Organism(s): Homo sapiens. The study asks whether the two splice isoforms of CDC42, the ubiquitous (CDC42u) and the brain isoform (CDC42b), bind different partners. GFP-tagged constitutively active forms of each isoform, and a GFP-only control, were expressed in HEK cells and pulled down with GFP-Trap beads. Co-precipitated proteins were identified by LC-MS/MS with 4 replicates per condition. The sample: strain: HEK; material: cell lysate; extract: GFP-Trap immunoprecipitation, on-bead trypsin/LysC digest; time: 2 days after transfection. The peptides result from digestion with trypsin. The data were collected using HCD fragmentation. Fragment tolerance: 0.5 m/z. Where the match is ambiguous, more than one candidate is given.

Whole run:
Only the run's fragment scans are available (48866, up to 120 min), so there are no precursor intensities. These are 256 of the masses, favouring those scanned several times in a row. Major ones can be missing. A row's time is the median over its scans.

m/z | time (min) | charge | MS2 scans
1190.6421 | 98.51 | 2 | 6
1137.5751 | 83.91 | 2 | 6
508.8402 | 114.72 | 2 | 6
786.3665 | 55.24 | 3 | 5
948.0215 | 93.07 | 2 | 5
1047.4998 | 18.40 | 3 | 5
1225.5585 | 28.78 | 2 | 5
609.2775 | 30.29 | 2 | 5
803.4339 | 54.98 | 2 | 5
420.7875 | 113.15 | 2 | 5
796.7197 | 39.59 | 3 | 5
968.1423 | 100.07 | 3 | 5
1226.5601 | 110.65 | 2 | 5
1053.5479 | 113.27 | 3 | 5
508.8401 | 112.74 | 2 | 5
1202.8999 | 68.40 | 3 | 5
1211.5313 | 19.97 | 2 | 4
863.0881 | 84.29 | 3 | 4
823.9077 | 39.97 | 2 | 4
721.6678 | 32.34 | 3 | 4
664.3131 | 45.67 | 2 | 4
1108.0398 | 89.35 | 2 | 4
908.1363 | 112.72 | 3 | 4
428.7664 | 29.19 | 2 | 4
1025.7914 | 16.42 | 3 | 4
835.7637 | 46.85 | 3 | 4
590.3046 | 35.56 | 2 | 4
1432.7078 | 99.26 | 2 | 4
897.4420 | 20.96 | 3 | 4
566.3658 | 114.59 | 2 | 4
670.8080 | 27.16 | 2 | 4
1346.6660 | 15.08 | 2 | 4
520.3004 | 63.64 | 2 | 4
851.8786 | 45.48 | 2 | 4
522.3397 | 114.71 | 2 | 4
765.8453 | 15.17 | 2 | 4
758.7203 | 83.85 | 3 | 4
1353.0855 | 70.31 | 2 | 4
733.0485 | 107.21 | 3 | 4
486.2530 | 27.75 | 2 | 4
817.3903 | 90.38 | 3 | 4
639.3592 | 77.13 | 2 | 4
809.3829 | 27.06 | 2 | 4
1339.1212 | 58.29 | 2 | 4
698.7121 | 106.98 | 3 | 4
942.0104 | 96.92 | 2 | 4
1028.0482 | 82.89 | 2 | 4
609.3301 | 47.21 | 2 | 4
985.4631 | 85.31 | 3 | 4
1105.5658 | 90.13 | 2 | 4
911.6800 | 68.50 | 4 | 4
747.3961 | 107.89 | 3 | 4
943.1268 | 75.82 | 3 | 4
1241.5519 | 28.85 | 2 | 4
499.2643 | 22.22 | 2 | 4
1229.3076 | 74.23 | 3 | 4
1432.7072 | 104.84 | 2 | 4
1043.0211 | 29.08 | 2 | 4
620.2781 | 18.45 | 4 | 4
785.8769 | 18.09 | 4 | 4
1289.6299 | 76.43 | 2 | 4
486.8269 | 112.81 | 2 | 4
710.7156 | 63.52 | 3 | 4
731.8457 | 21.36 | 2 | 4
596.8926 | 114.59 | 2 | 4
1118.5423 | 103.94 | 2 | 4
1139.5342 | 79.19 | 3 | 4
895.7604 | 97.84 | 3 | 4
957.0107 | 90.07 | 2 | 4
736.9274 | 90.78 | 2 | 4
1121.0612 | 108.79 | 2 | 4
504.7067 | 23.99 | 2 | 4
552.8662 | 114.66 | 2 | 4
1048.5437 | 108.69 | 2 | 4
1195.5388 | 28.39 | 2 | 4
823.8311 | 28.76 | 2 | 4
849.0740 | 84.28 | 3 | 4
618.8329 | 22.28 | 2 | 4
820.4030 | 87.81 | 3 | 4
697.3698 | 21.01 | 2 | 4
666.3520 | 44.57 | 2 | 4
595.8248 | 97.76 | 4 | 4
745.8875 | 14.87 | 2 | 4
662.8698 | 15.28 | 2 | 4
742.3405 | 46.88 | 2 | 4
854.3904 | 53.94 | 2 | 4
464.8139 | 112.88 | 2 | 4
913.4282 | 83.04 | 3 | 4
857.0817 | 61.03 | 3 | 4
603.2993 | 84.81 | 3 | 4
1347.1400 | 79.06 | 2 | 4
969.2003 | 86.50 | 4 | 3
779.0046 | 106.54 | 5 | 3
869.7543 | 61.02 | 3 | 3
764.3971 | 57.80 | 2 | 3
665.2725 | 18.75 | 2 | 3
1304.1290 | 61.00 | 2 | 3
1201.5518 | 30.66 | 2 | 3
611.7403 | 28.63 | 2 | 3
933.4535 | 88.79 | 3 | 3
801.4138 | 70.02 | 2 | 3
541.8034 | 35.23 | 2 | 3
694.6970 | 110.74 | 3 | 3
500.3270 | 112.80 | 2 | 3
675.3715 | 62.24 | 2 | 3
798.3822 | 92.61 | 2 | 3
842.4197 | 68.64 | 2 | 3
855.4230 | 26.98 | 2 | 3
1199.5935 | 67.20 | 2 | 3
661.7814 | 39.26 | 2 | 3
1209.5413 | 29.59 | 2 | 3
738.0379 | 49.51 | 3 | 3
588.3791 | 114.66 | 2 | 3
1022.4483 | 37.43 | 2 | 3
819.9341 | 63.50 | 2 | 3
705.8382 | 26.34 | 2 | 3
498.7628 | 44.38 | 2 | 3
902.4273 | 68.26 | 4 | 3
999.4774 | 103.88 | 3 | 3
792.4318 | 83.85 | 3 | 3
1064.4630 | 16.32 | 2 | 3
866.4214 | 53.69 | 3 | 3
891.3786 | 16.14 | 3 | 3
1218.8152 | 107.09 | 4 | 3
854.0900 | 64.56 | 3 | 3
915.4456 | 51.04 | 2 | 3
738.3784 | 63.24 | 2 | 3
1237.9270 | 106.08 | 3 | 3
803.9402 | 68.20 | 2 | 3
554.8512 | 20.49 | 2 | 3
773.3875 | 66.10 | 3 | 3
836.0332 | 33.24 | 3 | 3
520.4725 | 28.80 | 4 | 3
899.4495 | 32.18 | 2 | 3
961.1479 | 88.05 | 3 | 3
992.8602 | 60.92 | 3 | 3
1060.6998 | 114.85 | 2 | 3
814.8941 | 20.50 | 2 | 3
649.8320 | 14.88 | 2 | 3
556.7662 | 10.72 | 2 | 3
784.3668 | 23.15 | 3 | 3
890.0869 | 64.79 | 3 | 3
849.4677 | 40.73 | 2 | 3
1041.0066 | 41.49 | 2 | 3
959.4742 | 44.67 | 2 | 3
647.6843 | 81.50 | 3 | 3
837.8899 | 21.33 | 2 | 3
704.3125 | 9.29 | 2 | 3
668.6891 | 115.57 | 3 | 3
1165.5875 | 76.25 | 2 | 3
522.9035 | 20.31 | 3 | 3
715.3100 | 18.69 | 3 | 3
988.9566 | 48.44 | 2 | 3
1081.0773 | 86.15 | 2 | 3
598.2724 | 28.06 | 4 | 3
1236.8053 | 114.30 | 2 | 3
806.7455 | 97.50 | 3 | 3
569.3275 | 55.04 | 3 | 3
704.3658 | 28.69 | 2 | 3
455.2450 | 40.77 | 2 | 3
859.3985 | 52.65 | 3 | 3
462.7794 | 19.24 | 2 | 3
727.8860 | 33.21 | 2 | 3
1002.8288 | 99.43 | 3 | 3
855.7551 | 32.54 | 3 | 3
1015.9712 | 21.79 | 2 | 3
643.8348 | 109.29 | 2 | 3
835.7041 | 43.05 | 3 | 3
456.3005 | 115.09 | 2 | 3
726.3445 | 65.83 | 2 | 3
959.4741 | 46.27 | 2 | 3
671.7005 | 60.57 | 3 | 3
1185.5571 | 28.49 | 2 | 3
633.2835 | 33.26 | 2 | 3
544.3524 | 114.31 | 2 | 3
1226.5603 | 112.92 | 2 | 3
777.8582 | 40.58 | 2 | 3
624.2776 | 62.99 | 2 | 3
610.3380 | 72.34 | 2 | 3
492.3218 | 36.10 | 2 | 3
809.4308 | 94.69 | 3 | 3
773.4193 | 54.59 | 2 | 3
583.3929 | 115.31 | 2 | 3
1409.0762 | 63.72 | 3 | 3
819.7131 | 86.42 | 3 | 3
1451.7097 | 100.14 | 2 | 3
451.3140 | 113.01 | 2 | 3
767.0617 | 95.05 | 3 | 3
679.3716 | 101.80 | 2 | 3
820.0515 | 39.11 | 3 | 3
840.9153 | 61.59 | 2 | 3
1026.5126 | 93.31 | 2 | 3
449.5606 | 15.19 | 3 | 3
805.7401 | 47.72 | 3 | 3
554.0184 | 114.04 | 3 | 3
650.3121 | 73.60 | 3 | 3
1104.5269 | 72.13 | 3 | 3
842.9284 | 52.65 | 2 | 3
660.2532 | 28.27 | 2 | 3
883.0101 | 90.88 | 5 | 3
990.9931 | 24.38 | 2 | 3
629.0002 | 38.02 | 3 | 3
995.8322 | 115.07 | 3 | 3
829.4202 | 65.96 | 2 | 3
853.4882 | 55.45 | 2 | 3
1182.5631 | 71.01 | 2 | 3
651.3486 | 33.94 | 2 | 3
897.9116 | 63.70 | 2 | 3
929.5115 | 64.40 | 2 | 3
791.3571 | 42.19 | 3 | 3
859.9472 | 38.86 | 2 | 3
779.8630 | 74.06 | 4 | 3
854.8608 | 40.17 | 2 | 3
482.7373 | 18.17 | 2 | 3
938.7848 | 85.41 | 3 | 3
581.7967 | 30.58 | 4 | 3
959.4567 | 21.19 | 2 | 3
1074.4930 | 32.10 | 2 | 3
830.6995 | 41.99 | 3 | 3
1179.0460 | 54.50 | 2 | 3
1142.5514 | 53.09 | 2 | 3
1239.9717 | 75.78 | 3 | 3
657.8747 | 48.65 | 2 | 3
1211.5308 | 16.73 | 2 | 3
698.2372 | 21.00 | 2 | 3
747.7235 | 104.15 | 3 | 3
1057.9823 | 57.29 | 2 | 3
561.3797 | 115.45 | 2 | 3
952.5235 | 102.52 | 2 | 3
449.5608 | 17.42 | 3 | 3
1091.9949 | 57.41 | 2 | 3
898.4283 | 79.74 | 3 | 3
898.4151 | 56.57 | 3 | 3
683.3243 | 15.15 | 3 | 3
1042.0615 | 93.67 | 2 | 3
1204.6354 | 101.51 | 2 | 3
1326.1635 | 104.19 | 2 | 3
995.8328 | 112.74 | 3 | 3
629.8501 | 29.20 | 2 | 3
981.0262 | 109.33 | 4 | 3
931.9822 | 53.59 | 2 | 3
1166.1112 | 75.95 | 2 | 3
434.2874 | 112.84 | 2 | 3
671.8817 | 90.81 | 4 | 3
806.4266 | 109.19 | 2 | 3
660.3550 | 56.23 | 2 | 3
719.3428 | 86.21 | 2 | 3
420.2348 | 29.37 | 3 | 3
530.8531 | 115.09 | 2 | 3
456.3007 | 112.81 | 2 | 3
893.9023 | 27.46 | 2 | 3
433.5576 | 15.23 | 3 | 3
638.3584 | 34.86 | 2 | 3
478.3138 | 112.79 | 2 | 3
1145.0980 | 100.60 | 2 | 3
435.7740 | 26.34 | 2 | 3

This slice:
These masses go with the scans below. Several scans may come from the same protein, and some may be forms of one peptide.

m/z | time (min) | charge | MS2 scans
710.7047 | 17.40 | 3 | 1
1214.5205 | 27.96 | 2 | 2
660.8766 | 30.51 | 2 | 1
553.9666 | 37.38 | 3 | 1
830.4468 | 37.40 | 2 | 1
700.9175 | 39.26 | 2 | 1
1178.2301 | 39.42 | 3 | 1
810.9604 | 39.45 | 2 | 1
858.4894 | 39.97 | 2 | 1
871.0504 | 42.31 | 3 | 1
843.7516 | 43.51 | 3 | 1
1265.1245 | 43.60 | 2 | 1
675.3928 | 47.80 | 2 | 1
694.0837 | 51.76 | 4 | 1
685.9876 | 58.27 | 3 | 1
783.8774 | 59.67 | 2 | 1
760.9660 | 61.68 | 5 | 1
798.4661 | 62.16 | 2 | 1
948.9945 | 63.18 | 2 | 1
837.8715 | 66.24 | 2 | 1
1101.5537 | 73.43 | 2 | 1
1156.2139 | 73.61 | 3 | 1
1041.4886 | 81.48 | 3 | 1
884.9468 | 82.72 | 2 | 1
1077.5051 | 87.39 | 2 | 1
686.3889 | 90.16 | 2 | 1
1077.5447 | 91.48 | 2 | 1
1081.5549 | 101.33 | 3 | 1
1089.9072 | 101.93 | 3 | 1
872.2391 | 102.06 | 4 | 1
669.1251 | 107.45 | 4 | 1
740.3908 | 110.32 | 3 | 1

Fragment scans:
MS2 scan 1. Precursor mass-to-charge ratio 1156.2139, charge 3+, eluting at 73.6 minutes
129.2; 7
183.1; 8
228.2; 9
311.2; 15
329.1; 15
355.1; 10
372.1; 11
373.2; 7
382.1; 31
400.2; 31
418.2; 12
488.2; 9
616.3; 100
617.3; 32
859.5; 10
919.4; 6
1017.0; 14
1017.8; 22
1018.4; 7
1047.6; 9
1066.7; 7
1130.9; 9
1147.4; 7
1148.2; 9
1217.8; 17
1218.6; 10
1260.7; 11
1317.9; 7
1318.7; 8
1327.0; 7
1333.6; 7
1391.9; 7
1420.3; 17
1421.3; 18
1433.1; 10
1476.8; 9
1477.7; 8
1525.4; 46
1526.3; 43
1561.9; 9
Likeliest peptide: SGTTAPLGFDEMEVEIQTVKTEEDQDPRTDK - strong
Protein: Midasin (MDN1, Q9NU22)
Assignments: 616.3 y5 | 859.5 y7 | 1333.6 y11 | 1130.9 y19++ | 1260.7 y21++ | 1317.9 y22++ | 1391.9 y23++ | 1420.3 y24++ | 1476.8 y25++ | 1525.4 y26++ | 418.2 b5 | 129.2 y1-H2O | 228.2 b3-H2O | 329.1 b4-H2O | 400.2 b5-H2O | 919.4 a10 | 617.3 y5 13C

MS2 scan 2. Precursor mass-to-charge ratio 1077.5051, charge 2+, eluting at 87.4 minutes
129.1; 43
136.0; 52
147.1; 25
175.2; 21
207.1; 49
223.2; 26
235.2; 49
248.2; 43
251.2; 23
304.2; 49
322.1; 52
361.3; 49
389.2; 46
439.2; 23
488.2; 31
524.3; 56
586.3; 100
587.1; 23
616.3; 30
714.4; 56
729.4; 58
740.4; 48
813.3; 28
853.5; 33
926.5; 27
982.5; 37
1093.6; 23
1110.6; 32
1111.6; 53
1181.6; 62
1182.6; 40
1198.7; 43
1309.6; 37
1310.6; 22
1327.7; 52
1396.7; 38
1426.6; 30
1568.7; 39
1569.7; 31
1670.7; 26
Likeliest peptide: SFSYTGDSQAQELCLYLTK - strong
Protein: Gamma-tubulin complex component 2 (TUBGCP2, Q9BSJ2)
Assignments: 147.1 y1 | 248.2 y2 | 361.3 y3 | 524.3 y4 | 740.4 y6 | 853.5 y7 | 982.5 y8 | 1110.6 y9 | 1181.6 y10 | 1309.6 y11 | 1396.7 y12 | 1568.7 y14 | 235.2 b2 | 322.1 b3 | 586.3 b5 | 129.1 y1-H2O | 1093.6 y9-NH3 | 207.1 a2 | 136.0 imm Y | 587.1 b5 13C | 1182.6 y10 13C | 1310.6 y11 13C | 1569.7 y14 13C

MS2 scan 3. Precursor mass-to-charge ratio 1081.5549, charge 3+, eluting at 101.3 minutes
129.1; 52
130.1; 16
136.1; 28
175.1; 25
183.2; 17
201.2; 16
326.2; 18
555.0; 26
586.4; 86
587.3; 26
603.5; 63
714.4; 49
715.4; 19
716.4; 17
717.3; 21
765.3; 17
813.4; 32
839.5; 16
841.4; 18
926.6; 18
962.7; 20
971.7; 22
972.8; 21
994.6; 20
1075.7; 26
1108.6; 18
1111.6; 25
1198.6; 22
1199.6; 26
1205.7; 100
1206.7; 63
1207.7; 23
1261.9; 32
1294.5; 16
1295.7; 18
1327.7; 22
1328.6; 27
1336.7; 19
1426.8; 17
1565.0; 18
Likeliest peptide: MSTAN(+0.98)TDPFKDDLKIDLMPHDLITQLLR - very weak; else MSTANTDPFKDDLKIDLMPHDLITQLLR picked at isotope +1 - very weak
Protein: Gamma-tubulin complex component 2 (TUBGCP2, Q9BSJ2), if the peptide is right
Assignments (first sequence): 175.1 y1 | 971.7 y8 | 1108.6 y9 | 555.0 y9++ | 1205.7 y10 | 603.5 y10++ | 1336.7 y11 | 1565.0 y13 | 717.3 y18+++ | 841.4 y21+++ | 1426.8 y24++ | 201.2 y3++ or b2-H2O | 839.5 y14++ or y7-NH3 | 1206.7 y10 13C

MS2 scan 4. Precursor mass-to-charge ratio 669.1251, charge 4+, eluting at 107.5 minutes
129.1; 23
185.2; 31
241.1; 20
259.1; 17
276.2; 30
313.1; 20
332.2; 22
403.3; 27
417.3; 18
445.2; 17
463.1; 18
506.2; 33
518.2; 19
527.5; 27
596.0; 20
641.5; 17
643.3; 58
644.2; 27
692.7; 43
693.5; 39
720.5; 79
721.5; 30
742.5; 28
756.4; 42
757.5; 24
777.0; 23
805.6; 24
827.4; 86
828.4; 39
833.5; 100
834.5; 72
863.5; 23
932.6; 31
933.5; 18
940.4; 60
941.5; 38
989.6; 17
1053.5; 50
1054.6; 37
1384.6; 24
Likeliest peptide: VLLHSLGLVGNSVCDILLALHTETR - strong
Protein: Midasin (MDN1, Q9NU22)
Assignments: 276.2 y2 | 506.2 y4 | 643.3 y5 | 756.4 y6 | 827.4 y7 | 940.4 y8 | 1053.5 y9 | 527.5 y9++ | 641.5 y11++ | 1384.6 y12 | 692.7 y12++ | 742.5 y13++ | 463.1 b4 | 332.2 b6++ | 720.5 b7 | 833.5 b8 | 417.3 b8++ | 932.6 b9 | 989.6 b10 | 596.0 b12++ | 259.1 y2-NH3 | 777.0 y14-H2O++ | 445.2 b4-H2O | 185.2 a2 | 805.6 a8 | 644.2 y5 13C | 721.5 b7 13C | 757.5 y6 13C | 828.4 y7 13C | 933.5 b9 13C | 941.5 y8 13C | 1054.6 y9 13C

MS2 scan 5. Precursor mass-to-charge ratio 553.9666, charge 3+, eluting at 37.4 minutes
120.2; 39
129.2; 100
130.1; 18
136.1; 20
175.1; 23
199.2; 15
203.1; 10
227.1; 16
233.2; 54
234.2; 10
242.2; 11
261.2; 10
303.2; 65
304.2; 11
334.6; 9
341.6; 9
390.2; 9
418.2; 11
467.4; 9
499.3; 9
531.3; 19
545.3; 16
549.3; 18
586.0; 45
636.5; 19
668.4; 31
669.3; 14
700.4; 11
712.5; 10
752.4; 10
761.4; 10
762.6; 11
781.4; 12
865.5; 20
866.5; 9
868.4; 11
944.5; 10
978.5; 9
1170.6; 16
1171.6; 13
Likeliest peptide: FIKTPEYLHIDQR - very strong
Protein: GTP-binding protein 1 (GTPBP1, O00178)
Assignments: 175.1 y1 | 303.2 y2 | 418.2 y3 | 531.3 y4 | 668.4 y5 | 781.4 y6 | 944.5 y7 | 1170.6 y9 | 586.0 y9++ | 636.5 y10++ | 700.4 y11++ | 467.4 y11+++ | 261.2 b2 | 233.2 a2 | 120.2 imm F | 136.1 imm Y | 669.3 y5 13C | 1171.6 y9 13C

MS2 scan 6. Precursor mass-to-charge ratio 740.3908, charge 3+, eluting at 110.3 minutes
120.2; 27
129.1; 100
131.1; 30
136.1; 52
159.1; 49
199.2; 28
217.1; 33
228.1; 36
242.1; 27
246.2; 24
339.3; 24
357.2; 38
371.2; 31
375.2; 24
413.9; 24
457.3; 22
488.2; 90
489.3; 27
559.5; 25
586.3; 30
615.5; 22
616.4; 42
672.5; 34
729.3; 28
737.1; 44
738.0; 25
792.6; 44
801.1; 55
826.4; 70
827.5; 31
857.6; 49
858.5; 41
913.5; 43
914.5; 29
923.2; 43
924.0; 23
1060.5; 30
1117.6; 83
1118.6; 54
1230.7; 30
Likeliest peptide: TGSEMLQELLGFSPLKPLCR - strong
Protein: Nucleolar protein 9 (NOP9, Q86U38)
Assignments: 488.2 y4 | 616.4 y5 | 826.4 y7 | 413.9 y7++ | 913.5 y8 | 457.3 y8++ | 1060.5 y9 | 1117.6 y10 | 559.5 y10++ | 1230.7 y11 | 672.5 y12++ | 737.1 y13++ | 801.1 y14++ | 857.6 y15++ | 923.2 y16++ | 159.1 b2 | 246.2 b3 | 375.2 b4 | 228.1 b3-H2O | 131.1 a2 | 729.3 b7-H2O or y6 | 120.2 imm F | 489.3 y4 13C | 827.5 y7 13C | 914.5 y8 13C | 1118.6 y10 13C

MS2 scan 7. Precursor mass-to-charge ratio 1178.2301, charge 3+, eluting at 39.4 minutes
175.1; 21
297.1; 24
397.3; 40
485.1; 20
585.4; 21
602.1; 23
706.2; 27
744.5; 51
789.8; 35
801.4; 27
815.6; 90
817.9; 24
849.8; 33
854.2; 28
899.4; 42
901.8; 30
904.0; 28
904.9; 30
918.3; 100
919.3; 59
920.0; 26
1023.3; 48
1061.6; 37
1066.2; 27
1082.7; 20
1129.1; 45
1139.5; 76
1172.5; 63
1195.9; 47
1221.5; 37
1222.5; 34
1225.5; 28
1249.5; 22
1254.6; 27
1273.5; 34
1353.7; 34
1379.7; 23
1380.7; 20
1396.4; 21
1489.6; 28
Likeliest peptide: LRTVDTDSHAEQGPAQQPQAQVEDADAFEHIK picked at isotope +1 - moderate
Protein: Midasin (MDN1, Q9NU22), if the peptide is right
Assignments: 397.3 y3 | 744.5 y6 | 1273.5 y11 | 849.8 y15++ | 1061.6 y19++ | 585.4 b5 | 801.4 b7 | 1225.5 b11 | 1353.7 b12 | 706.2 b13++ | 789.8 b15++ | 854.2 b16++ | 918.3 b17++ | 1066.2 b20++ | 1489.6 b14-H2O

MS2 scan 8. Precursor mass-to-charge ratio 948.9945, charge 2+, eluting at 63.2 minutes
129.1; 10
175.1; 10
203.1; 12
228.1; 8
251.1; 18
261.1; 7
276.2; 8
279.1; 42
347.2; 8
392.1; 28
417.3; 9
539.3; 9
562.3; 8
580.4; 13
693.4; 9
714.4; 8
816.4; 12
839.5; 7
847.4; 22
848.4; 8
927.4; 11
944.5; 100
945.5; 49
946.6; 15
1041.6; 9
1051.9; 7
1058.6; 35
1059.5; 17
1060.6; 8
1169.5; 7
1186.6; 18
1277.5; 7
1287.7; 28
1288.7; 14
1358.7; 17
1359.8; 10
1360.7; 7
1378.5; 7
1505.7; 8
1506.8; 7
Likeliest peptide: FMLFATQNPPGLYGGRK - very strong
Protein: Midasin (MDN1, Q9NU22)
Assignments: 417.3 y4 | 580.4 y5 | 693.4 y6 | 847.4 y8 | 944.5 y9 | 1058.6 y10 | 1186.6 y11 | 1287.7 y12 | 1358.7 y13 | 1505.7 y14 | 279.1 b2 | 392.1 b3 | 539.3 b4 | 839.5 b7 | 129.1 y1-H2O | 562.3 y5-H2O | 1041.6 y10-NH3 | 1169.5 y11-NH3 | 261.1 b2-H2O | 251.1 a2 | 848.4 y8 13C | 945.5 y9 13C | 1059.5 y10 13C | 1288.7 y12 13C | 1359.8 y13 13C | 1506.8 y14 13C

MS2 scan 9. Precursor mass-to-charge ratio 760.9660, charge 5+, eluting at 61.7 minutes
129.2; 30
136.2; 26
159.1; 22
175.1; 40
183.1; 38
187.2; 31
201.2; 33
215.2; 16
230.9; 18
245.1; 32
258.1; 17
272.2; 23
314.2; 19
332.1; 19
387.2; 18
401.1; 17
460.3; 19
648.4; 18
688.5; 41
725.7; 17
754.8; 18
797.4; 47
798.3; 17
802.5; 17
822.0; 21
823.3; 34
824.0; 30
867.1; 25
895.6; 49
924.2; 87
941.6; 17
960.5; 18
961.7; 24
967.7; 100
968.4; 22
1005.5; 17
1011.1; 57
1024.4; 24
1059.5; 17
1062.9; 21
Likeliest peptide: no reliable match

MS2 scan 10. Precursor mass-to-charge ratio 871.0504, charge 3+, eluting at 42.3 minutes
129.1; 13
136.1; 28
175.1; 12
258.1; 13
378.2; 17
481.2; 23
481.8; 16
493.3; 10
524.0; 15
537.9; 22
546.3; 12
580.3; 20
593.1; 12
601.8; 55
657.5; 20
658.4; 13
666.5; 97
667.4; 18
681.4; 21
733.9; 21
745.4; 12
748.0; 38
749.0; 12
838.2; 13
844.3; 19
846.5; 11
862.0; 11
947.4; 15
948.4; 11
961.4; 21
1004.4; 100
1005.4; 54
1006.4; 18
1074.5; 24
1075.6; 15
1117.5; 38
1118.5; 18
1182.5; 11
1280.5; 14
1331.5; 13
Likeliest peptide: INNHEHTDIQEYIGCYTSDSSGK - strong
Protein: Midasin (MDN1, Q9NU22)
Assignments: 378.2 y4 | 493.3 y5 | 580.3 y6 | 681.4 y7 | 844.3 y8 | 947.4 y9 | 1004.4 y10 | 1280.5 y12 | 745.4 b6 | 846.5 b7 | 961.4 b8 | 481.2 b8++ | 1074.5 b9 | 537.9 b9++ | 601.8 b10++ | 1331.5 b11 | 666.5 b11++ | 748.0 b12++ | 129.1 y1-H2O | 657.5 b11-H2O++ | 1117.5 y11 or b19++ | 136.1 imm Y | 948.4 y9 13C | 1005.4 y10 13C | 1075.6 b9 13C

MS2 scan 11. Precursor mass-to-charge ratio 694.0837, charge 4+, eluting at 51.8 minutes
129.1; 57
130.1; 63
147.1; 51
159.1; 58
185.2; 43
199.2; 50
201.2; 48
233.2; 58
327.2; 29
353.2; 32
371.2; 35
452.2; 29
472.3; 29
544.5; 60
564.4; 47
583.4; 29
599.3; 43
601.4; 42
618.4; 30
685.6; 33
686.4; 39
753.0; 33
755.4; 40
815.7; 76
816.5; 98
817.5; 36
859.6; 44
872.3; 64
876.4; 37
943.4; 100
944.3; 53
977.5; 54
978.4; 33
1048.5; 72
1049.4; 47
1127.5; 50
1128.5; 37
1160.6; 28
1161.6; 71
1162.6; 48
Likeliest peptide: GHSTCLSEGALSPDGTVLATASHDGYVK - strong
Protein: Enhancer of mRNA-decapping protein 4 (EDC4, Q6P2E9)
Assignments: 147.1 y1 | 876.4 y8 | 977.5 y9 | 1048.5 y10 | 1161.6 y11 | 815.7 y16++ | 544.5 y16+++ | 859.6 y17++ | 599.3 b6 | 686.4 b7 | 872.3 b9 | 943.4 b10 | 472.3 b10++ | 129.1 y1-H2O | 944.3 b10 13C | 978.4 y9 13C | 1049.4 y10 13C | 1162.6 y11 13C

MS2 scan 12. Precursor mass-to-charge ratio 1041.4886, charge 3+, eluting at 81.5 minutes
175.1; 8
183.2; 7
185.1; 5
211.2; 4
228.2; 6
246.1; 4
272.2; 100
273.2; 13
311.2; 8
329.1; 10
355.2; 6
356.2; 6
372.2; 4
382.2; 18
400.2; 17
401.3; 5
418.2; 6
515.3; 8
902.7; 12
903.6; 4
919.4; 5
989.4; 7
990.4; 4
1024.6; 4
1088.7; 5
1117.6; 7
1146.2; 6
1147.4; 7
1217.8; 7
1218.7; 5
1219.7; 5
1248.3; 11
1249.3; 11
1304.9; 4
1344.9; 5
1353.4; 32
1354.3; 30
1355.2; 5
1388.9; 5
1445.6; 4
Relative to scan 1, this peptide measures about 344.18 Da lighter. The peaks in common include that scan's b5. Shifted by that mass, divided by the ion's charge: scan 1's y5 to 272.2 (y2 here), y11 to 989.4 (y8 here), y21++ to 1088.7 (y18++ here), y22++ to 1146.2 (y19++ here), y24++ to 1248.3 (y21++ here).
Likeliest peptide: SGTTAPLGFDEMEVEIQTVKTEEDQDPR - very strong
Protein: Midasin (MDN1, Q9NU22)
Assignments: 175.1 y1 | 272.2 y2 | 989.4 y8 | 1117.6 y9 | 1445.6 y12 | 1088.7 y18++ | 1146.2 y19++ | 1248.3 y21++ | 1353.4 y23++ | 902.7 y23+++ | 1388.9 y24++ | 246.1 b3 | 418.2 b5 | 228.2 b3-H2O | 329.1 b4-H2O | 400.2 b5-H2O | 401.3 b5-H2O 13C | 990.4 y8 13C

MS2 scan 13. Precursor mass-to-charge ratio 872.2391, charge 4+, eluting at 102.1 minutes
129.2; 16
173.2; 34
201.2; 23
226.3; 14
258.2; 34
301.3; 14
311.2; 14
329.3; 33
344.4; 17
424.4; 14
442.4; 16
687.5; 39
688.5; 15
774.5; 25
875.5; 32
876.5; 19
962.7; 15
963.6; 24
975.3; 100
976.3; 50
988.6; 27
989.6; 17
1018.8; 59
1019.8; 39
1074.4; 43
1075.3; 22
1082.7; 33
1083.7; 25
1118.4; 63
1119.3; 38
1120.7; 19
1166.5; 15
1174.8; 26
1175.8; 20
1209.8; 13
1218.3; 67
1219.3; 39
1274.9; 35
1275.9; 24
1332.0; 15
Likeliest peptide: SLGALTGPQLLSLAQSPAGSHVLDAILTSPSVTRK - strong
Protein: Nucleolar protein 9 (NOP9, Q86U38)
Assignments: 687.5 y6 | 344.4 y6++ | 774.5 y7 | 875.5 y8 | 988.6 y9 | 975.3 y19++ | 1018.8 y20++ | 1082.7 y21++ | 1118.4 y22++ | 1174.8 y23++ | 1218.3 y24++ | 1274.9 y25++ | 201.2 b2 | 258.2 b3 | 329.3 b4 | 442.4 b5 | 129.2 y1-H2O | 311.2 b4-H2O | 424.4 b5-H2O | 1120.7 b12-H2O | 173.2 a2 | 688.5 y6 13C | 876.5 y8 13C | 989.6 y9 13C

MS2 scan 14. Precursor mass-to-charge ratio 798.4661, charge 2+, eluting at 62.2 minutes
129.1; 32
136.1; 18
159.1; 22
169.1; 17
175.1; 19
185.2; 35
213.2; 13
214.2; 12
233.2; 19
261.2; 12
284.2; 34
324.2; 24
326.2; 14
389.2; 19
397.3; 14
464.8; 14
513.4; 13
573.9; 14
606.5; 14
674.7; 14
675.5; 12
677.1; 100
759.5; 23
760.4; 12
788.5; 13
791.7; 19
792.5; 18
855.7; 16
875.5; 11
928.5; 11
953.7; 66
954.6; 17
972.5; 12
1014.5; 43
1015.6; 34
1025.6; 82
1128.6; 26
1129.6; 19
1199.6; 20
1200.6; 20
Likeliest peptide: ALVLANPEVSLWRK - strong
Protein: Midasin (MDN1, Q9NU22)
Assignments: 788.5 y6 | 1014.5 y8 | 1128.6 y9 | 1199.6 y10 | 185.2 b2 | 284.2 b3 | 397.3 b4 | 129.1 y1-H2O | 159.1 imm W | 1015.6 y8 13C | 1129.6 y9 13C

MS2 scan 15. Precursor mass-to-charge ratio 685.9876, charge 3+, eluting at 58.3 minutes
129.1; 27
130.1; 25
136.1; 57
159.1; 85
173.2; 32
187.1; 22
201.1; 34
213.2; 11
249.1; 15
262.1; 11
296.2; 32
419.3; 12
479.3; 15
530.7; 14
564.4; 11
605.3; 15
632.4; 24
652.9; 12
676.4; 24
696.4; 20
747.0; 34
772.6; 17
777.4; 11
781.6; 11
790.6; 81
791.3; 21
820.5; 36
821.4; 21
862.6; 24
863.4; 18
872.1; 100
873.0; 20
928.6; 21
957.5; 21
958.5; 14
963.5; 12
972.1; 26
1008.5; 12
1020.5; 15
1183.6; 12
Likeliest peptide: LSIYSTSDCEHGMASVISR - strong
Protein: Gamma-tubulin complex component 2 (TUBGCP2, Q9BSJ2)
Assignments: 262.1 y2 | 632.4 y6 | 820.5 y8 | 957.5 y9 | 479.3 y9++ | 652.9 y12++ | 696.4 y13++ | 747.0 y14++ | 790.6 y15++ | 872.1 y16++ | 928.6 y17++ | 972.1 y18++ | 201.1 b2 | 564.4 b5 | 781.6 y15-H2O++ | 296.2 b3-H2O | 173.2 a2 | 136.1 imm Y | 821.4 y8 13C | 958.5 y9 13C

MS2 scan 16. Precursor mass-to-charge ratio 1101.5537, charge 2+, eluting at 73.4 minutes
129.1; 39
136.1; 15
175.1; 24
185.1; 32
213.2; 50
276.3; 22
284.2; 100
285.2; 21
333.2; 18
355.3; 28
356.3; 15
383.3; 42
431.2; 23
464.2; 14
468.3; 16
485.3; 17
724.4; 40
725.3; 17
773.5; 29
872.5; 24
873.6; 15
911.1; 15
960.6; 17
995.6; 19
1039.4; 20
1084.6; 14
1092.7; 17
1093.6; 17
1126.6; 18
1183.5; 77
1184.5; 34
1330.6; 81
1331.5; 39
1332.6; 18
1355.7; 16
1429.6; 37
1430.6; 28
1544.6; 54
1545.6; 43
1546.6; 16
Likeliest peptide: VIAVFKDVFGSNSNPYMGTR - very strong
Protein: Midasin (MDN1, Q9NU22)
Assignments: 175.1 y1 | 276.3 y2 | 333.2 y3 | 464.2 y4 | 724.4 y6 | 1039.4 y9 | 1126.6 y10 | 1183.5 y11 | 1330.6 y12 | 1429.6 y13 | 1544.6 y14 | 995.6 y18++ | 213.2 b2 | 284.2 b3 | 383.3 b4 | 773.5 b7 | 872.5 b8 | 185.1 a2 | 355.3 a4 | 1092.7 parent-H2O++ | 136.1 imm Y | 725.3 y6 13C | 873.6 b8 13C | 1184.5 y11 13C | 1331.5 y12 13C | 1430.6 y13 13C | 1545.6 y14 13C

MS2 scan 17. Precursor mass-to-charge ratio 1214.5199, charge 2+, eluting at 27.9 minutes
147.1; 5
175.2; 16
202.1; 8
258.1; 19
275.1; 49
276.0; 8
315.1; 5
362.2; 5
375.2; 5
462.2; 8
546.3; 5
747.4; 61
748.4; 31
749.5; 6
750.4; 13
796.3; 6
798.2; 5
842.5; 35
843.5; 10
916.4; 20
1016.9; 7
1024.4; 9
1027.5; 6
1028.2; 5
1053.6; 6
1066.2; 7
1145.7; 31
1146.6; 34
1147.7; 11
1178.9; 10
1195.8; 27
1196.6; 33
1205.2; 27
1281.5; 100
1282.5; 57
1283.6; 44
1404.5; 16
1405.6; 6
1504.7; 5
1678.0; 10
Likeliest peptide: HHSWSDSSVGCEQAPEEVSEAR picked at isotope +1 - strong
Protein: Midasin (MDN1, Q9NU22)
Assignments: 175.2 y1 | 375.2 y3 | 462.2 y4 | 916.4 y8 | 1404.5 y13 | 1145.7 y21++ | 275.1 b2 | 362.2 b3 | 750.4 b6 | 1024.4 y19-H2O++ | 258.1 b2-NH3 | 747.4 b14-H2O++ | 1205.2 parent-H2O++ | 1405.6 y13 13C

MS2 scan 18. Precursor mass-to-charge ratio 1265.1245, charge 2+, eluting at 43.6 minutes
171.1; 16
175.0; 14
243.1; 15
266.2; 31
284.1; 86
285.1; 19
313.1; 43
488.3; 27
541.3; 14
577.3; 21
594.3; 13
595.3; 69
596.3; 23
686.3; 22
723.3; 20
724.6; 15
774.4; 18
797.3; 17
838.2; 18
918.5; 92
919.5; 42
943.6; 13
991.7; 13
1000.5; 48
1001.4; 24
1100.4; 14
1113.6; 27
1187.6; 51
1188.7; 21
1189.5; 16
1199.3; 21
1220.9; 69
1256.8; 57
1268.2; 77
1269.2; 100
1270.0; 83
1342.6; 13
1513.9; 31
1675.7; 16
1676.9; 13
Likeliest peptide: VVNMNQQSDTADLLGGYKPVDHK - strong
Protein: Midasin (MDN1, Q9NU22)
Assignments: 284.1 y2 | 595.3 y5 | 723.3 y6 | 943.6 y8 | 1000.5 y9 | 1113.6 y10 | 1513.9 y14 | 313.1 b3 | 686.3 b6 | 266.2 y2-H2O | 577.3 y5-H2O | 541.3 b5-NH3 | 797.3 b7-NH3 | 1100.4 b10-NH3 | 171.1 a2 | 596.3 y5 13C | 1001.4 y9 13C

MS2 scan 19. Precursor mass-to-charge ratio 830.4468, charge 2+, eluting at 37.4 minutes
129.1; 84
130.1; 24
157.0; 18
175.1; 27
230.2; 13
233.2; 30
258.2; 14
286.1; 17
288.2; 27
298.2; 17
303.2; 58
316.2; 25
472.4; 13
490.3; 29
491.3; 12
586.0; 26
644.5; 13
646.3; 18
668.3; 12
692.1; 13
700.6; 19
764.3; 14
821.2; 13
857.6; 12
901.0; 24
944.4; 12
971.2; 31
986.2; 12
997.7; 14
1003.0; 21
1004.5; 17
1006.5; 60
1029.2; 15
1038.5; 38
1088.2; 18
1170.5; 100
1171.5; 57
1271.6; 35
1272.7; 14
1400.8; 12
Same neutral mass as scan 5, in a different charge state and at about the same time. Recurring here: that scan's y1, y2, y5, y7, y9, y9++ and y11++.
Likeliest peptide: FIKTPEYLHIDQR - very strong
Protein: GTP-binding protein 1 (GTPBP1, O00178)
Assignments: 175.1 y1 | 303.2 y2 | 668.3 y5 | 944.4 y7 | 1170.5 y9 | 586.0 y9++ | 1271.6 y10 | 700.6 y11++ | 490.3 b4 | 157.0 y1-H2O | 286.1 y2-NH3 | 472.4 b4-H2O | 233.2 a2 | 491.3 b4 13C | 1171.5 y9 13C | 1272.7 y10 13C

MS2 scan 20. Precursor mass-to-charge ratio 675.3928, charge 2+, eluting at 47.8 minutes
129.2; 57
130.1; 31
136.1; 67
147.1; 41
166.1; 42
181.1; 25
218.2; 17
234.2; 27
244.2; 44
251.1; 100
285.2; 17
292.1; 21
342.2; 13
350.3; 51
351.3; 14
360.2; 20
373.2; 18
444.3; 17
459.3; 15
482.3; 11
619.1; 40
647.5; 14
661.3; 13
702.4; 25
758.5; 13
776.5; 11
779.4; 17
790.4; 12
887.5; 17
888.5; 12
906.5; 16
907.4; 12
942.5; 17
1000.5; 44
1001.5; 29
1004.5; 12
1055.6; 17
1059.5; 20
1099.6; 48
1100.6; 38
Likeliest peptide: IHVLEAQDLIAK - very strong
Protein: Extended synaptotagmin-1 (ESYT1, Q9BSJ8)
Assignments: 147.1 y1 | 218.2 y2 | 444.3 y4 | 758.5 y7 | 887.5 y8 | 1000.5 y9 | 1099.6 y10 | 619.1 y11++ | 251.1 b2 | 350.3 b3 | 906.5 b8 | 129.2 y1-H2O | 351.3 b3 13C | 1100.6 y10 13C

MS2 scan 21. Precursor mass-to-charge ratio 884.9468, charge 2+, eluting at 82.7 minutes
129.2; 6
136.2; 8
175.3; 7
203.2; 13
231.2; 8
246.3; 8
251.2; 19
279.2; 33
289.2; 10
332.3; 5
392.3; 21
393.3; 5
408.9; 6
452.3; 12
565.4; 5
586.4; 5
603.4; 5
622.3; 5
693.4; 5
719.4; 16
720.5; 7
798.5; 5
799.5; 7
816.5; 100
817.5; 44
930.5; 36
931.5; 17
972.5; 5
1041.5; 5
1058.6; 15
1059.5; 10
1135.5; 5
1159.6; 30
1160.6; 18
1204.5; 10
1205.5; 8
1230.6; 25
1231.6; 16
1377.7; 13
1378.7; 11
Relative to scan 8, this peptide measures about 128.10 Da lighter. Shared peaks include that scan's b2 and b3. Shifted by that mass: scan 8's y4 to 289.2 (y3 here), y5 to 452.3 (y4 here), y6 to 565.4 (y5 here), y8 to 719.4 (y7 here), y9 to 816.5 (y8 here).
Likeliest peptide: FMLFATQNPPGLYGGR - very strong
Protein: Midasin (MDN1, Q9NU22)
Assignments: 175.3 y1 | 289.2 y3 | 452.3 y4 | 565.4 y5 | 622.3 y6 | 719.4 y7 | 816.5 y8 | 408.9 y8++ | 930.5 y9 | 1058.6 y10 | 1159.6 y11 | 1230.6 y12 | 1377.7 y13 | 279.2 b2 | 392.3 b3 | 1204.5 b11 | 798.5 y8-H2O | 799.5 y8-NH3 | 1041.5 y10-NH3 | 693.4 b6-H2O | 251.2 a2 | 136.2 imm Y | 393.3 b3 13C | 720.5 y7 13C | 817.5 y8 13C | 931.5 y9 13C | 1059.5 y10 13C | 1160.6 y11 13C | 1205.5 b11 13C | 1231.6 y12 13C | 1378.7 y13 13C

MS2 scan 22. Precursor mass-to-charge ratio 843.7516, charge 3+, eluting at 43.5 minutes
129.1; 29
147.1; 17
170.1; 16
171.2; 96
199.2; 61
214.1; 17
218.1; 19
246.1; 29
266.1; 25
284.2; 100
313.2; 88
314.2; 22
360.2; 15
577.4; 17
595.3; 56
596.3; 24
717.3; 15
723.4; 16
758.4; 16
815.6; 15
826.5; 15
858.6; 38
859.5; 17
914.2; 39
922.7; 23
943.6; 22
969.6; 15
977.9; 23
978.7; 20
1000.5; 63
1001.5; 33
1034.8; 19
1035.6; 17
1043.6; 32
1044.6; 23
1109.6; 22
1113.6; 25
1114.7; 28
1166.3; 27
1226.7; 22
Same neutral mass as scan 18, in a different charge state and at about the same time. Shared peaks include that scan's b3, y2, y5, y6, y8, y9 and y10.
Likeliest peptide: VVNMNQQSDTADLLGGYKPVDHK - very strong
Protein: Midasin (MDN1, Q9NU22)
Assignments: 147.1 y1 | 284.2 y2 | 595.3 y5 | 723.4 y6 | 943.6 y8 | 1000.5 y9 | 1113.6 y10 | 1226.7 y11 | 858.6 y16++ | 922.7 y17++ | 1043.6 y19++ | 1166.3 y21++ | 199.2 b2 | 313.2 b3 | 129.1 y1-H2O | 266.1 y2-H2O | 577.4 y5-H2O | 1114.7 b21-H2O++ | 171.2 a2 | 596.3 y5 13C | 1001.5 y9 13C

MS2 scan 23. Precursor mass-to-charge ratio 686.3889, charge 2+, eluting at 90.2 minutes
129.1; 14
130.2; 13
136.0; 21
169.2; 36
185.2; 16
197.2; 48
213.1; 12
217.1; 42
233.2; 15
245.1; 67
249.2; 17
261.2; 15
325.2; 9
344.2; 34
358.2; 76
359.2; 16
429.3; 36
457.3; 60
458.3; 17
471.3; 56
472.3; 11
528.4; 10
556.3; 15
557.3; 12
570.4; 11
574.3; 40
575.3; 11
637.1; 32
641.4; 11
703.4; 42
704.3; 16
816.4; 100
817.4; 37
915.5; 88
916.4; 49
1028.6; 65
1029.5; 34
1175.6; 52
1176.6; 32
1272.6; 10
Likeliest peptide: VPFLVLECPNLK - strong
Protein: Oligosaccharyltransferase complex subunit OSTC (OSTC, Q9NRP0)
Assignments: 471.3 y4 | 574.3 y5 | 703.4 y6 | 816.4 y7 | 915.5 y8 | 1028.6 y9 | 1175.6 y10 | 1272.6 y11 | 637.1 y11++ | 197.2 b2 | 344.2 b3 | 457.3 b4 | 556.3 b5 | 129.1 y1-H2O | 169.2 a2 | 429.3 a4 | 528.4 a5 | 641.4 a6 | 472.3 y4 13C | 575.3 y5 13C | 704.3 y6 13C | 817.4 y7 13C | 916.4 y8 13C | 1029.5 y9 13C | 1176.6 y10 13C

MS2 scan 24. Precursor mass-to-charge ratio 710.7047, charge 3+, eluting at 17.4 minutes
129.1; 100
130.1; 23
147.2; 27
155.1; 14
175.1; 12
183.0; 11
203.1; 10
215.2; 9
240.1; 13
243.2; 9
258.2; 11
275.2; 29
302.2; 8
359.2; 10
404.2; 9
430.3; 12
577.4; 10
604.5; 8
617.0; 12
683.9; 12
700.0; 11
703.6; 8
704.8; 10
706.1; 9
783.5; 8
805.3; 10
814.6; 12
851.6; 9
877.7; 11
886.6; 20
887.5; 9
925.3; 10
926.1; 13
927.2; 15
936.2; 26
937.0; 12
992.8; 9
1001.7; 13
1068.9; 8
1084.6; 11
Likeliest peptide: KMVAFNNQIDHEVTVEKK - very strong
Protein: Midasin (MDN1, Q9NU22)
Assignments: 147.2 y1 | 275.2 y2 | 404.2 y3 | 604.5 y5 | 703.6 y6 | 1084.6 y9 | 886.6 y15++ | 936.2 y16++ | 1001.7 y17++ | 359.2 b3 | 430.3 b4 | 577.4 b5 | 805.3 b7 | 814.6 b14++ | 129.1 y1-H2O | 258.2 y2-NH3 | 877.7 y15-H2O++ | 927.2 y16-H2O++ | 992.8 b17++ or y17-H2O++ | 704.8 parent-H2O+++

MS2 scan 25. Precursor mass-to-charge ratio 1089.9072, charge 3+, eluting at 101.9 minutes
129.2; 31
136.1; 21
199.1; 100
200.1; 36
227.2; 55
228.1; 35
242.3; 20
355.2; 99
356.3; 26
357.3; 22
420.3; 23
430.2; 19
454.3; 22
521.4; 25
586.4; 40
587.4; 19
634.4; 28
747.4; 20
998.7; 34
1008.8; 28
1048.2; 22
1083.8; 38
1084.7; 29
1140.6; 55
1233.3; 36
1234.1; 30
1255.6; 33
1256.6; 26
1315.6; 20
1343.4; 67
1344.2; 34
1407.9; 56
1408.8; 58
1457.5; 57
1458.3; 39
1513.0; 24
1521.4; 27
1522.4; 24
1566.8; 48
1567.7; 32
Likeliest peptide: LIQVEGYWIAVGDKEPTIDETYILTSSVK - very strong
Protein: Midasin (MDN1, Q9NU22)
Assignments: 420.3 y4 | 521.4 y5 | 634.4 y6 | 747.4 y7 | 1140.6 y10 | 1255.6 y11 | 1566.8 y14 | 998.7 y18++ | 1048.2 y19++ | 1083.8 y20++ | 1233.3 y22++ | 1343.4 y24++ | 1407.9 y25++ | 1457.5 y26++ | 1521.4 y27++ | 227.2 b2 | 355.2 b3 | 454.3 b4 | 129.2 y1-H2O | 199.1 a2 | 136.1 imm Y | 356.3 b3 13C | 1256.6 y11 13C | 1567.7 y14 13C

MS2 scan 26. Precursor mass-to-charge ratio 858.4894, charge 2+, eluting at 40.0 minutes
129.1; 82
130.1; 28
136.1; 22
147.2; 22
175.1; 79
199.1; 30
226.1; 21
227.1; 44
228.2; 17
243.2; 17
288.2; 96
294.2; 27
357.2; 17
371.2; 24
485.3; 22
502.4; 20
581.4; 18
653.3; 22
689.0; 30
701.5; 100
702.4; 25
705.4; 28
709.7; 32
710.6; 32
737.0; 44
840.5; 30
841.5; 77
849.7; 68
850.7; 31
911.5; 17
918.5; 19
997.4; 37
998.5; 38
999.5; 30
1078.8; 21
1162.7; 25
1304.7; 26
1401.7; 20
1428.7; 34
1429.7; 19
Likeliest peptide: LLAPPGRNPFVHELR - very strong
Protein: Lysophosphatidylcholine acyltransferase 1 (LPCAT1, Q8NF37)
Assignments: 175.1 y1 | 288.2 y2 | 653.3 y5 | 709.7 y12++ | 227.1 b2 | 705.4 b7 | 1162.7 b11 | 1428.7 b13 | 1304.7 y11-NH3 | 1401.7 y12-NH3 | 199.1 a2 | 849.7 parent-H2O++ | 1429.7 b13 13C

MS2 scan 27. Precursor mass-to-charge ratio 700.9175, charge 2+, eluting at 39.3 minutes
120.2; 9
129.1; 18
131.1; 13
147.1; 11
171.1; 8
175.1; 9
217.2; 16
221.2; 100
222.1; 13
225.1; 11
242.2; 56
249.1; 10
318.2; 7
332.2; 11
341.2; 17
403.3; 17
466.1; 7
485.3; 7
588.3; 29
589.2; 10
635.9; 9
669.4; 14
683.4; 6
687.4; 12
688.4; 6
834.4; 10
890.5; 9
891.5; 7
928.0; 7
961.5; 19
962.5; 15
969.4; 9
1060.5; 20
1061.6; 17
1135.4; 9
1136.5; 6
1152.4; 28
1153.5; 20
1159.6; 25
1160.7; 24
Likeliest peptide: LQVVASQWTLKK - strong
Protein: Midasin (MDN1, Q9NU22)
Assignments: 147.1 y1 | 890.5 y7 | 961.5 y8 | 1060.5 y9 | 1159.6 y10 | 242.2 b2 | 341.2 b3 | 129.1 y1-H2O | 225.1 b2-NH3 | 962.5 y8 13C | 1061.6 y9 13C

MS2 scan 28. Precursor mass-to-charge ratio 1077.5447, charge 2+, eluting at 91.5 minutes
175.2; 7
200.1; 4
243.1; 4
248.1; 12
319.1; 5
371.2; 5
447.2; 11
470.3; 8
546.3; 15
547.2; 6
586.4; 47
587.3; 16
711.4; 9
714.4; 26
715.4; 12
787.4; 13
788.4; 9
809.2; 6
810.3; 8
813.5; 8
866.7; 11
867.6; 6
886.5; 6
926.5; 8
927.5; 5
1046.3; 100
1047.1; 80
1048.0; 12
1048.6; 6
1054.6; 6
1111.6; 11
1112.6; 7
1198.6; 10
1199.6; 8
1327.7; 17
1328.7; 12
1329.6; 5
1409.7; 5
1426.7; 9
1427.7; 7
Likeliest peptide: DSQMALVESLEYVRGEISK - weak
Protein: Midasin (MDN1, Q9NU22), if the peptide is right
Assignments: 1409.7 y12 | 175.2 a2

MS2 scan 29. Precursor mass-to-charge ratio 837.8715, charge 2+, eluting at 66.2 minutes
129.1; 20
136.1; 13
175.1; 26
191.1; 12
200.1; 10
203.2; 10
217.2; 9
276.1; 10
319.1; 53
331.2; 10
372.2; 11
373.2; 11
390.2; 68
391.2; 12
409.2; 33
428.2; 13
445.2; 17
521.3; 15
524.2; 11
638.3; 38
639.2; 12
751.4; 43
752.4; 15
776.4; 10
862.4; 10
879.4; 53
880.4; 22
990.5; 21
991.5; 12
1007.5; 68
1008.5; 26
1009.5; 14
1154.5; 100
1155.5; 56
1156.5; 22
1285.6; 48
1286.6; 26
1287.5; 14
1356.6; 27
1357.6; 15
Likeliest peptide: SCQAMFQQINDSFR - strong
Protein: Enhancer of mRNA-decapping protein 4 (EDC4, Q6P2E9)
Assignments: 175.1 y1 | 409.2 y3 | 524.2 y4 | 638.3 y5 | 751.4 y6 | 879.4 y7 | 1007.5 y8 | 1154.5 y9 | 1285.6 y10 | 1356.6 y11 | 191.1 b2 | 319.1 b3 | 390.2 b4 | 521.3 b5 | 862.4 y7-NH3 | 990.5 y8-NH3 | 372.2 b4-H2O | 639.2 y5 13C | 752.4 y6 13C | 880.4 y7 13C | 991.5 y8-NH3 13C | 1008.5 y8 13C | 1155.5 y9 13C | 1286.6 y10 13C | 1357.6 y11 13C

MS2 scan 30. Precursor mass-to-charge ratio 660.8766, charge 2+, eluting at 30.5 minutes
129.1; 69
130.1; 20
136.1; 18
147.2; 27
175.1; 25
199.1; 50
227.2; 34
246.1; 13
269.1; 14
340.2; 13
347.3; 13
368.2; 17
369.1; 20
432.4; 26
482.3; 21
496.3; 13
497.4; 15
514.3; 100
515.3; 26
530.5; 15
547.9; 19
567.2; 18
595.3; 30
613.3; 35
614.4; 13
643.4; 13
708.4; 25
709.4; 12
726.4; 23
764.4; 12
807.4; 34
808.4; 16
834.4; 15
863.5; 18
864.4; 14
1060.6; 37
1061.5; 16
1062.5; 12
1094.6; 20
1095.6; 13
Likeliest peptide: LICQHIVPGNVK - strong
Protein: Midasin (MDN1, Q9NU22)
Assignments: 147.2 y1 | 246.1 y2 | 514.3 y5 | 613.3 y6 | 726.4 y7 | 863.5 y8 | 432.4 y8++ | 1094.6 y10 | 547.9 y10++ | 227.2 b2 | 595.3 b5 | 708.4 b6 | 807.4 b7 | 129.1 y1-H2O | 199.1 a2 | 567.2 a5 | 496.3 y9++ or y5-H2O | 515.3 y5 13C | 614.4 y6 13C | 808.4 b7 13C | 1095.6 y10 13C

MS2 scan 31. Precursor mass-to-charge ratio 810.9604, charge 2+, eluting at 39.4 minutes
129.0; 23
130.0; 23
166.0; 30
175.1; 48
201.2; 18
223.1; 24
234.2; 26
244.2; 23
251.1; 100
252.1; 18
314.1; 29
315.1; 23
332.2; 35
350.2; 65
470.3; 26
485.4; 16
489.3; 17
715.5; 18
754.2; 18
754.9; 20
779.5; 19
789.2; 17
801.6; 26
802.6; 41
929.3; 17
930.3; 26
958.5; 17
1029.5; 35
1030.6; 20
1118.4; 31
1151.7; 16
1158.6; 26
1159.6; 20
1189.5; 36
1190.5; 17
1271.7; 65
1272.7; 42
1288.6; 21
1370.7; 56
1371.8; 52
Compared with scan 20, this peptide measures about 271.14 Da heavier. Recurring here: scan 20's b2 and b3. Shifted by that mass: that scan's y2 to 489.3 (y4 here), y4 to 715.5 (y6 here), y7 to 1029.5 (y9 here), y8 to 1158.6 (y10 here), y9 to 1271.7 (y11 here).
Likeliest peptide: IHVLEAQDLIAKDR - very strong
Protein: Extended synaptotagmin-1 (ESYT1, Q9BSJ8)
Assignments: 175.1 y1 | 489.3 y4 | 715.5 y6 | 958.5 y8 | 1029.5 y9 | 1158.6 y10 | 1271.7 y11 | 1370.7 y12 | 754.9 y13++ | 251.1 b2 | 350.2 b3 | 234.2 b2-NH3 | 332.2 b3-H2O | 223.1 a2 | 1030.6 y9 13C | 1159.6 y10 13C | 1272.7 y11 13C | 1371.8 y12 13C

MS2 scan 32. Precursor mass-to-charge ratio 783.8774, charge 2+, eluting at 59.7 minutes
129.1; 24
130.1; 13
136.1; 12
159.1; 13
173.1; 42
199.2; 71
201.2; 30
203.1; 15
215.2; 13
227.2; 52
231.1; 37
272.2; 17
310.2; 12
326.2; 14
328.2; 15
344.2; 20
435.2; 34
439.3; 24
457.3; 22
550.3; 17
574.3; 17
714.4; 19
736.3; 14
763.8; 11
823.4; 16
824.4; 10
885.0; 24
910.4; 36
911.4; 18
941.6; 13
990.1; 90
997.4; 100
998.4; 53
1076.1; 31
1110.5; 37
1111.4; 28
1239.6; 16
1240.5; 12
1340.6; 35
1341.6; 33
Likeliest peptide: LLTEISSSWDGCQK - strong
Protein: Midasin (MDN1, Q9NU22)
Assignments: 435.2 y4 | 550.3 y5 | 736.3 y6 | 823.4 y7 | 910.4 y8 | 997.4 y9 | 1110.5 y10 | 1239.6 y11 | 1340.6 y12 | 227.2 b2 | 328.2 b3 | 457.3 b4 | 129.1 y1-H2O | 310.2 b3-H2O | 439.3 b4-H2O | 199.2 a2 | 159.1 imm W | 824.4 y7 13C | 911.4 y8 13C | 998.4 y9 13C | 1111.4 y10 13C | 1240.5 y11 13C | 1341.6 y12 13C

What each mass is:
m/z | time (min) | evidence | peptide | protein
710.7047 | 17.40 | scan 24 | KMVAFNNQIDHEVTVEKK | MDN1
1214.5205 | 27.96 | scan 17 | HHSWSDSSVGCEQAPEEVSEAR picked at isotope +1 | MDN1
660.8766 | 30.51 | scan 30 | LICQHIVPGNVK | MDN1
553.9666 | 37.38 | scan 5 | FIKTPEYLHIDQR | GTPBP1
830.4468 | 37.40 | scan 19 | FIKTPEYLHIDQR | GTPBP1
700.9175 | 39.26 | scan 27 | LQVVASQWTLKK | MDN1
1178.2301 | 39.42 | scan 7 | LRTVDTDSHAEQGPAQQPQAQVEDADAFEHIK picked at isotope +1 (uncertain) | MDN1, if the peptide is right
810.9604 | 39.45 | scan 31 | IHVLEAQDLIAKDR | ESYT1
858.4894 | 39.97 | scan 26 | LLAPPGRNPFVHELR | LPCAT1
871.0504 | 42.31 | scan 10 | INNHEHTDIQEYIGCYTSDSSGK | MDN1
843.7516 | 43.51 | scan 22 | VVNMNQQSDTADLLGGYKPVDHK | MDN1
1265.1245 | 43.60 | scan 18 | VVNMNQQSDTADLLGGYKPVDHK | MDN1
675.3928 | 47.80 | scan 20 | IHVLEAQDLIAK | ESYT1
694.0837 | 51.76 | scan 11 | GHSTCLSEGALSPDGTVLATASHDGYVK | EDC4
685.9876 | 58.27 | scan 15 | LSIYSTSDCEHGMASVISR | TUBGCP2
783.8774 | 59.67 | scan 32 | LLTEISSSWDGCQK | MDN1
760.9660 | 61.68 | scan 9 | unknown | -
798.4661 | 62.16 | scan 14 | ALVLANPEVSLWRK | MDN1
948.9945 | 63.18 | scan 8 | FMLFATQNPPGLYGGRK | MDN1
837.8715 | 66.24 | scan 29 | SCQAMFQQINDSFR | EDC4
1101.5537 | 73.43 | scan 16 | VIAVFKDVFGSNSNPYMGTR | MDN1
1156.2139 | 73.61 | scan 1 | SGTTAPLGFDEMEVEIQTVKTEEDQDPRTDK | MDN1
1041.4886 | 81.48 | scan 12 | SGTTAPLGFDEMEVEIQTVKTEEDQDPR | MDN1
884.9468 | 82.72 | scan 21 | FMLFATQNPPGLYGGR | MDN1
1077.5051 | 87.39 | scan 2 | SFSYTGDSQAQELCLYLTK | TUBGCP2
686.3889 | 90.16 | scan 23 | VPFLVLECPNLK | OSTC
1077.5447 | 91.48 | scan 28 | DSQMALVESLEYVRGEISK (uncertain) | MDN1, if the peptide is right
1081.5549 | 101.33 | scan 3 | MSTAN(+0.98)TDPFKDDLKIDLMPHDLITQLLR (only a guess) | TUBGCP2, if the peptide is right
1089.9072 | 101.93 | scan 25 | LIQVEGYWIAVGDKEPTIDETYILTSSVK | MDN1
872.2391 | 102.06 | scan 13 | SLGALTGPQLLSLAQSPAGSHVLDAILTSPSVTRK | NOP9
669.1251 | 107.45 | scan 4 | VLLHSLGLVGNSVCDILLALHTETR | MDN1
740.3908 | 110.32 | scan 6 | TGSEMLQELLGFSPLKPLCR | NOP9

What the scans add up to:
- Scans 1, 4, 8, 10, 12, 14, 16, 17, 18, 21, 22, 24, 25, 27, 30 and 32: 15 peptides of Midasin (MDN1, Q9NU22). These scans cover residues 234-247, 511-532, 700-722, 1009-1020, 1035-1063, 1108-1130, 1189-1205, 1919-1936, 1990-2009, 2328-2352, 2848-2859, 4181-4194 and 5214-5244 of its 5596 residues. Scans 7 and 28 may belong here too.
- Scans 2 and 15: 2 peptides of Gamma-tubulin complex component 2 (TUBGCP2, Q9BSJ2). These scans cover residues 363-381 and 840-858 of its 902 residues. Scan 3 may belong here too.
- Scans 6 and 13: 2 peptides of Nucleolar protein 9 (NOP9, Q86U38). These scans cover residues 105-124 and 505-539 of its 636 residues.
- Scans 11 and 29: 2 peptides of Enhancer of mRNA-decapping protein 4 (EDC4, Q6P2E9). These scans cover residues 295-322 and 1129-1142 of its 1401 residues.
- Scans 20 and 31: 2 peptides of Extended synaptotagmin-1 (ESYT1, Q9BSJ8). These scans cover residues 651-664 of its 1104 residues.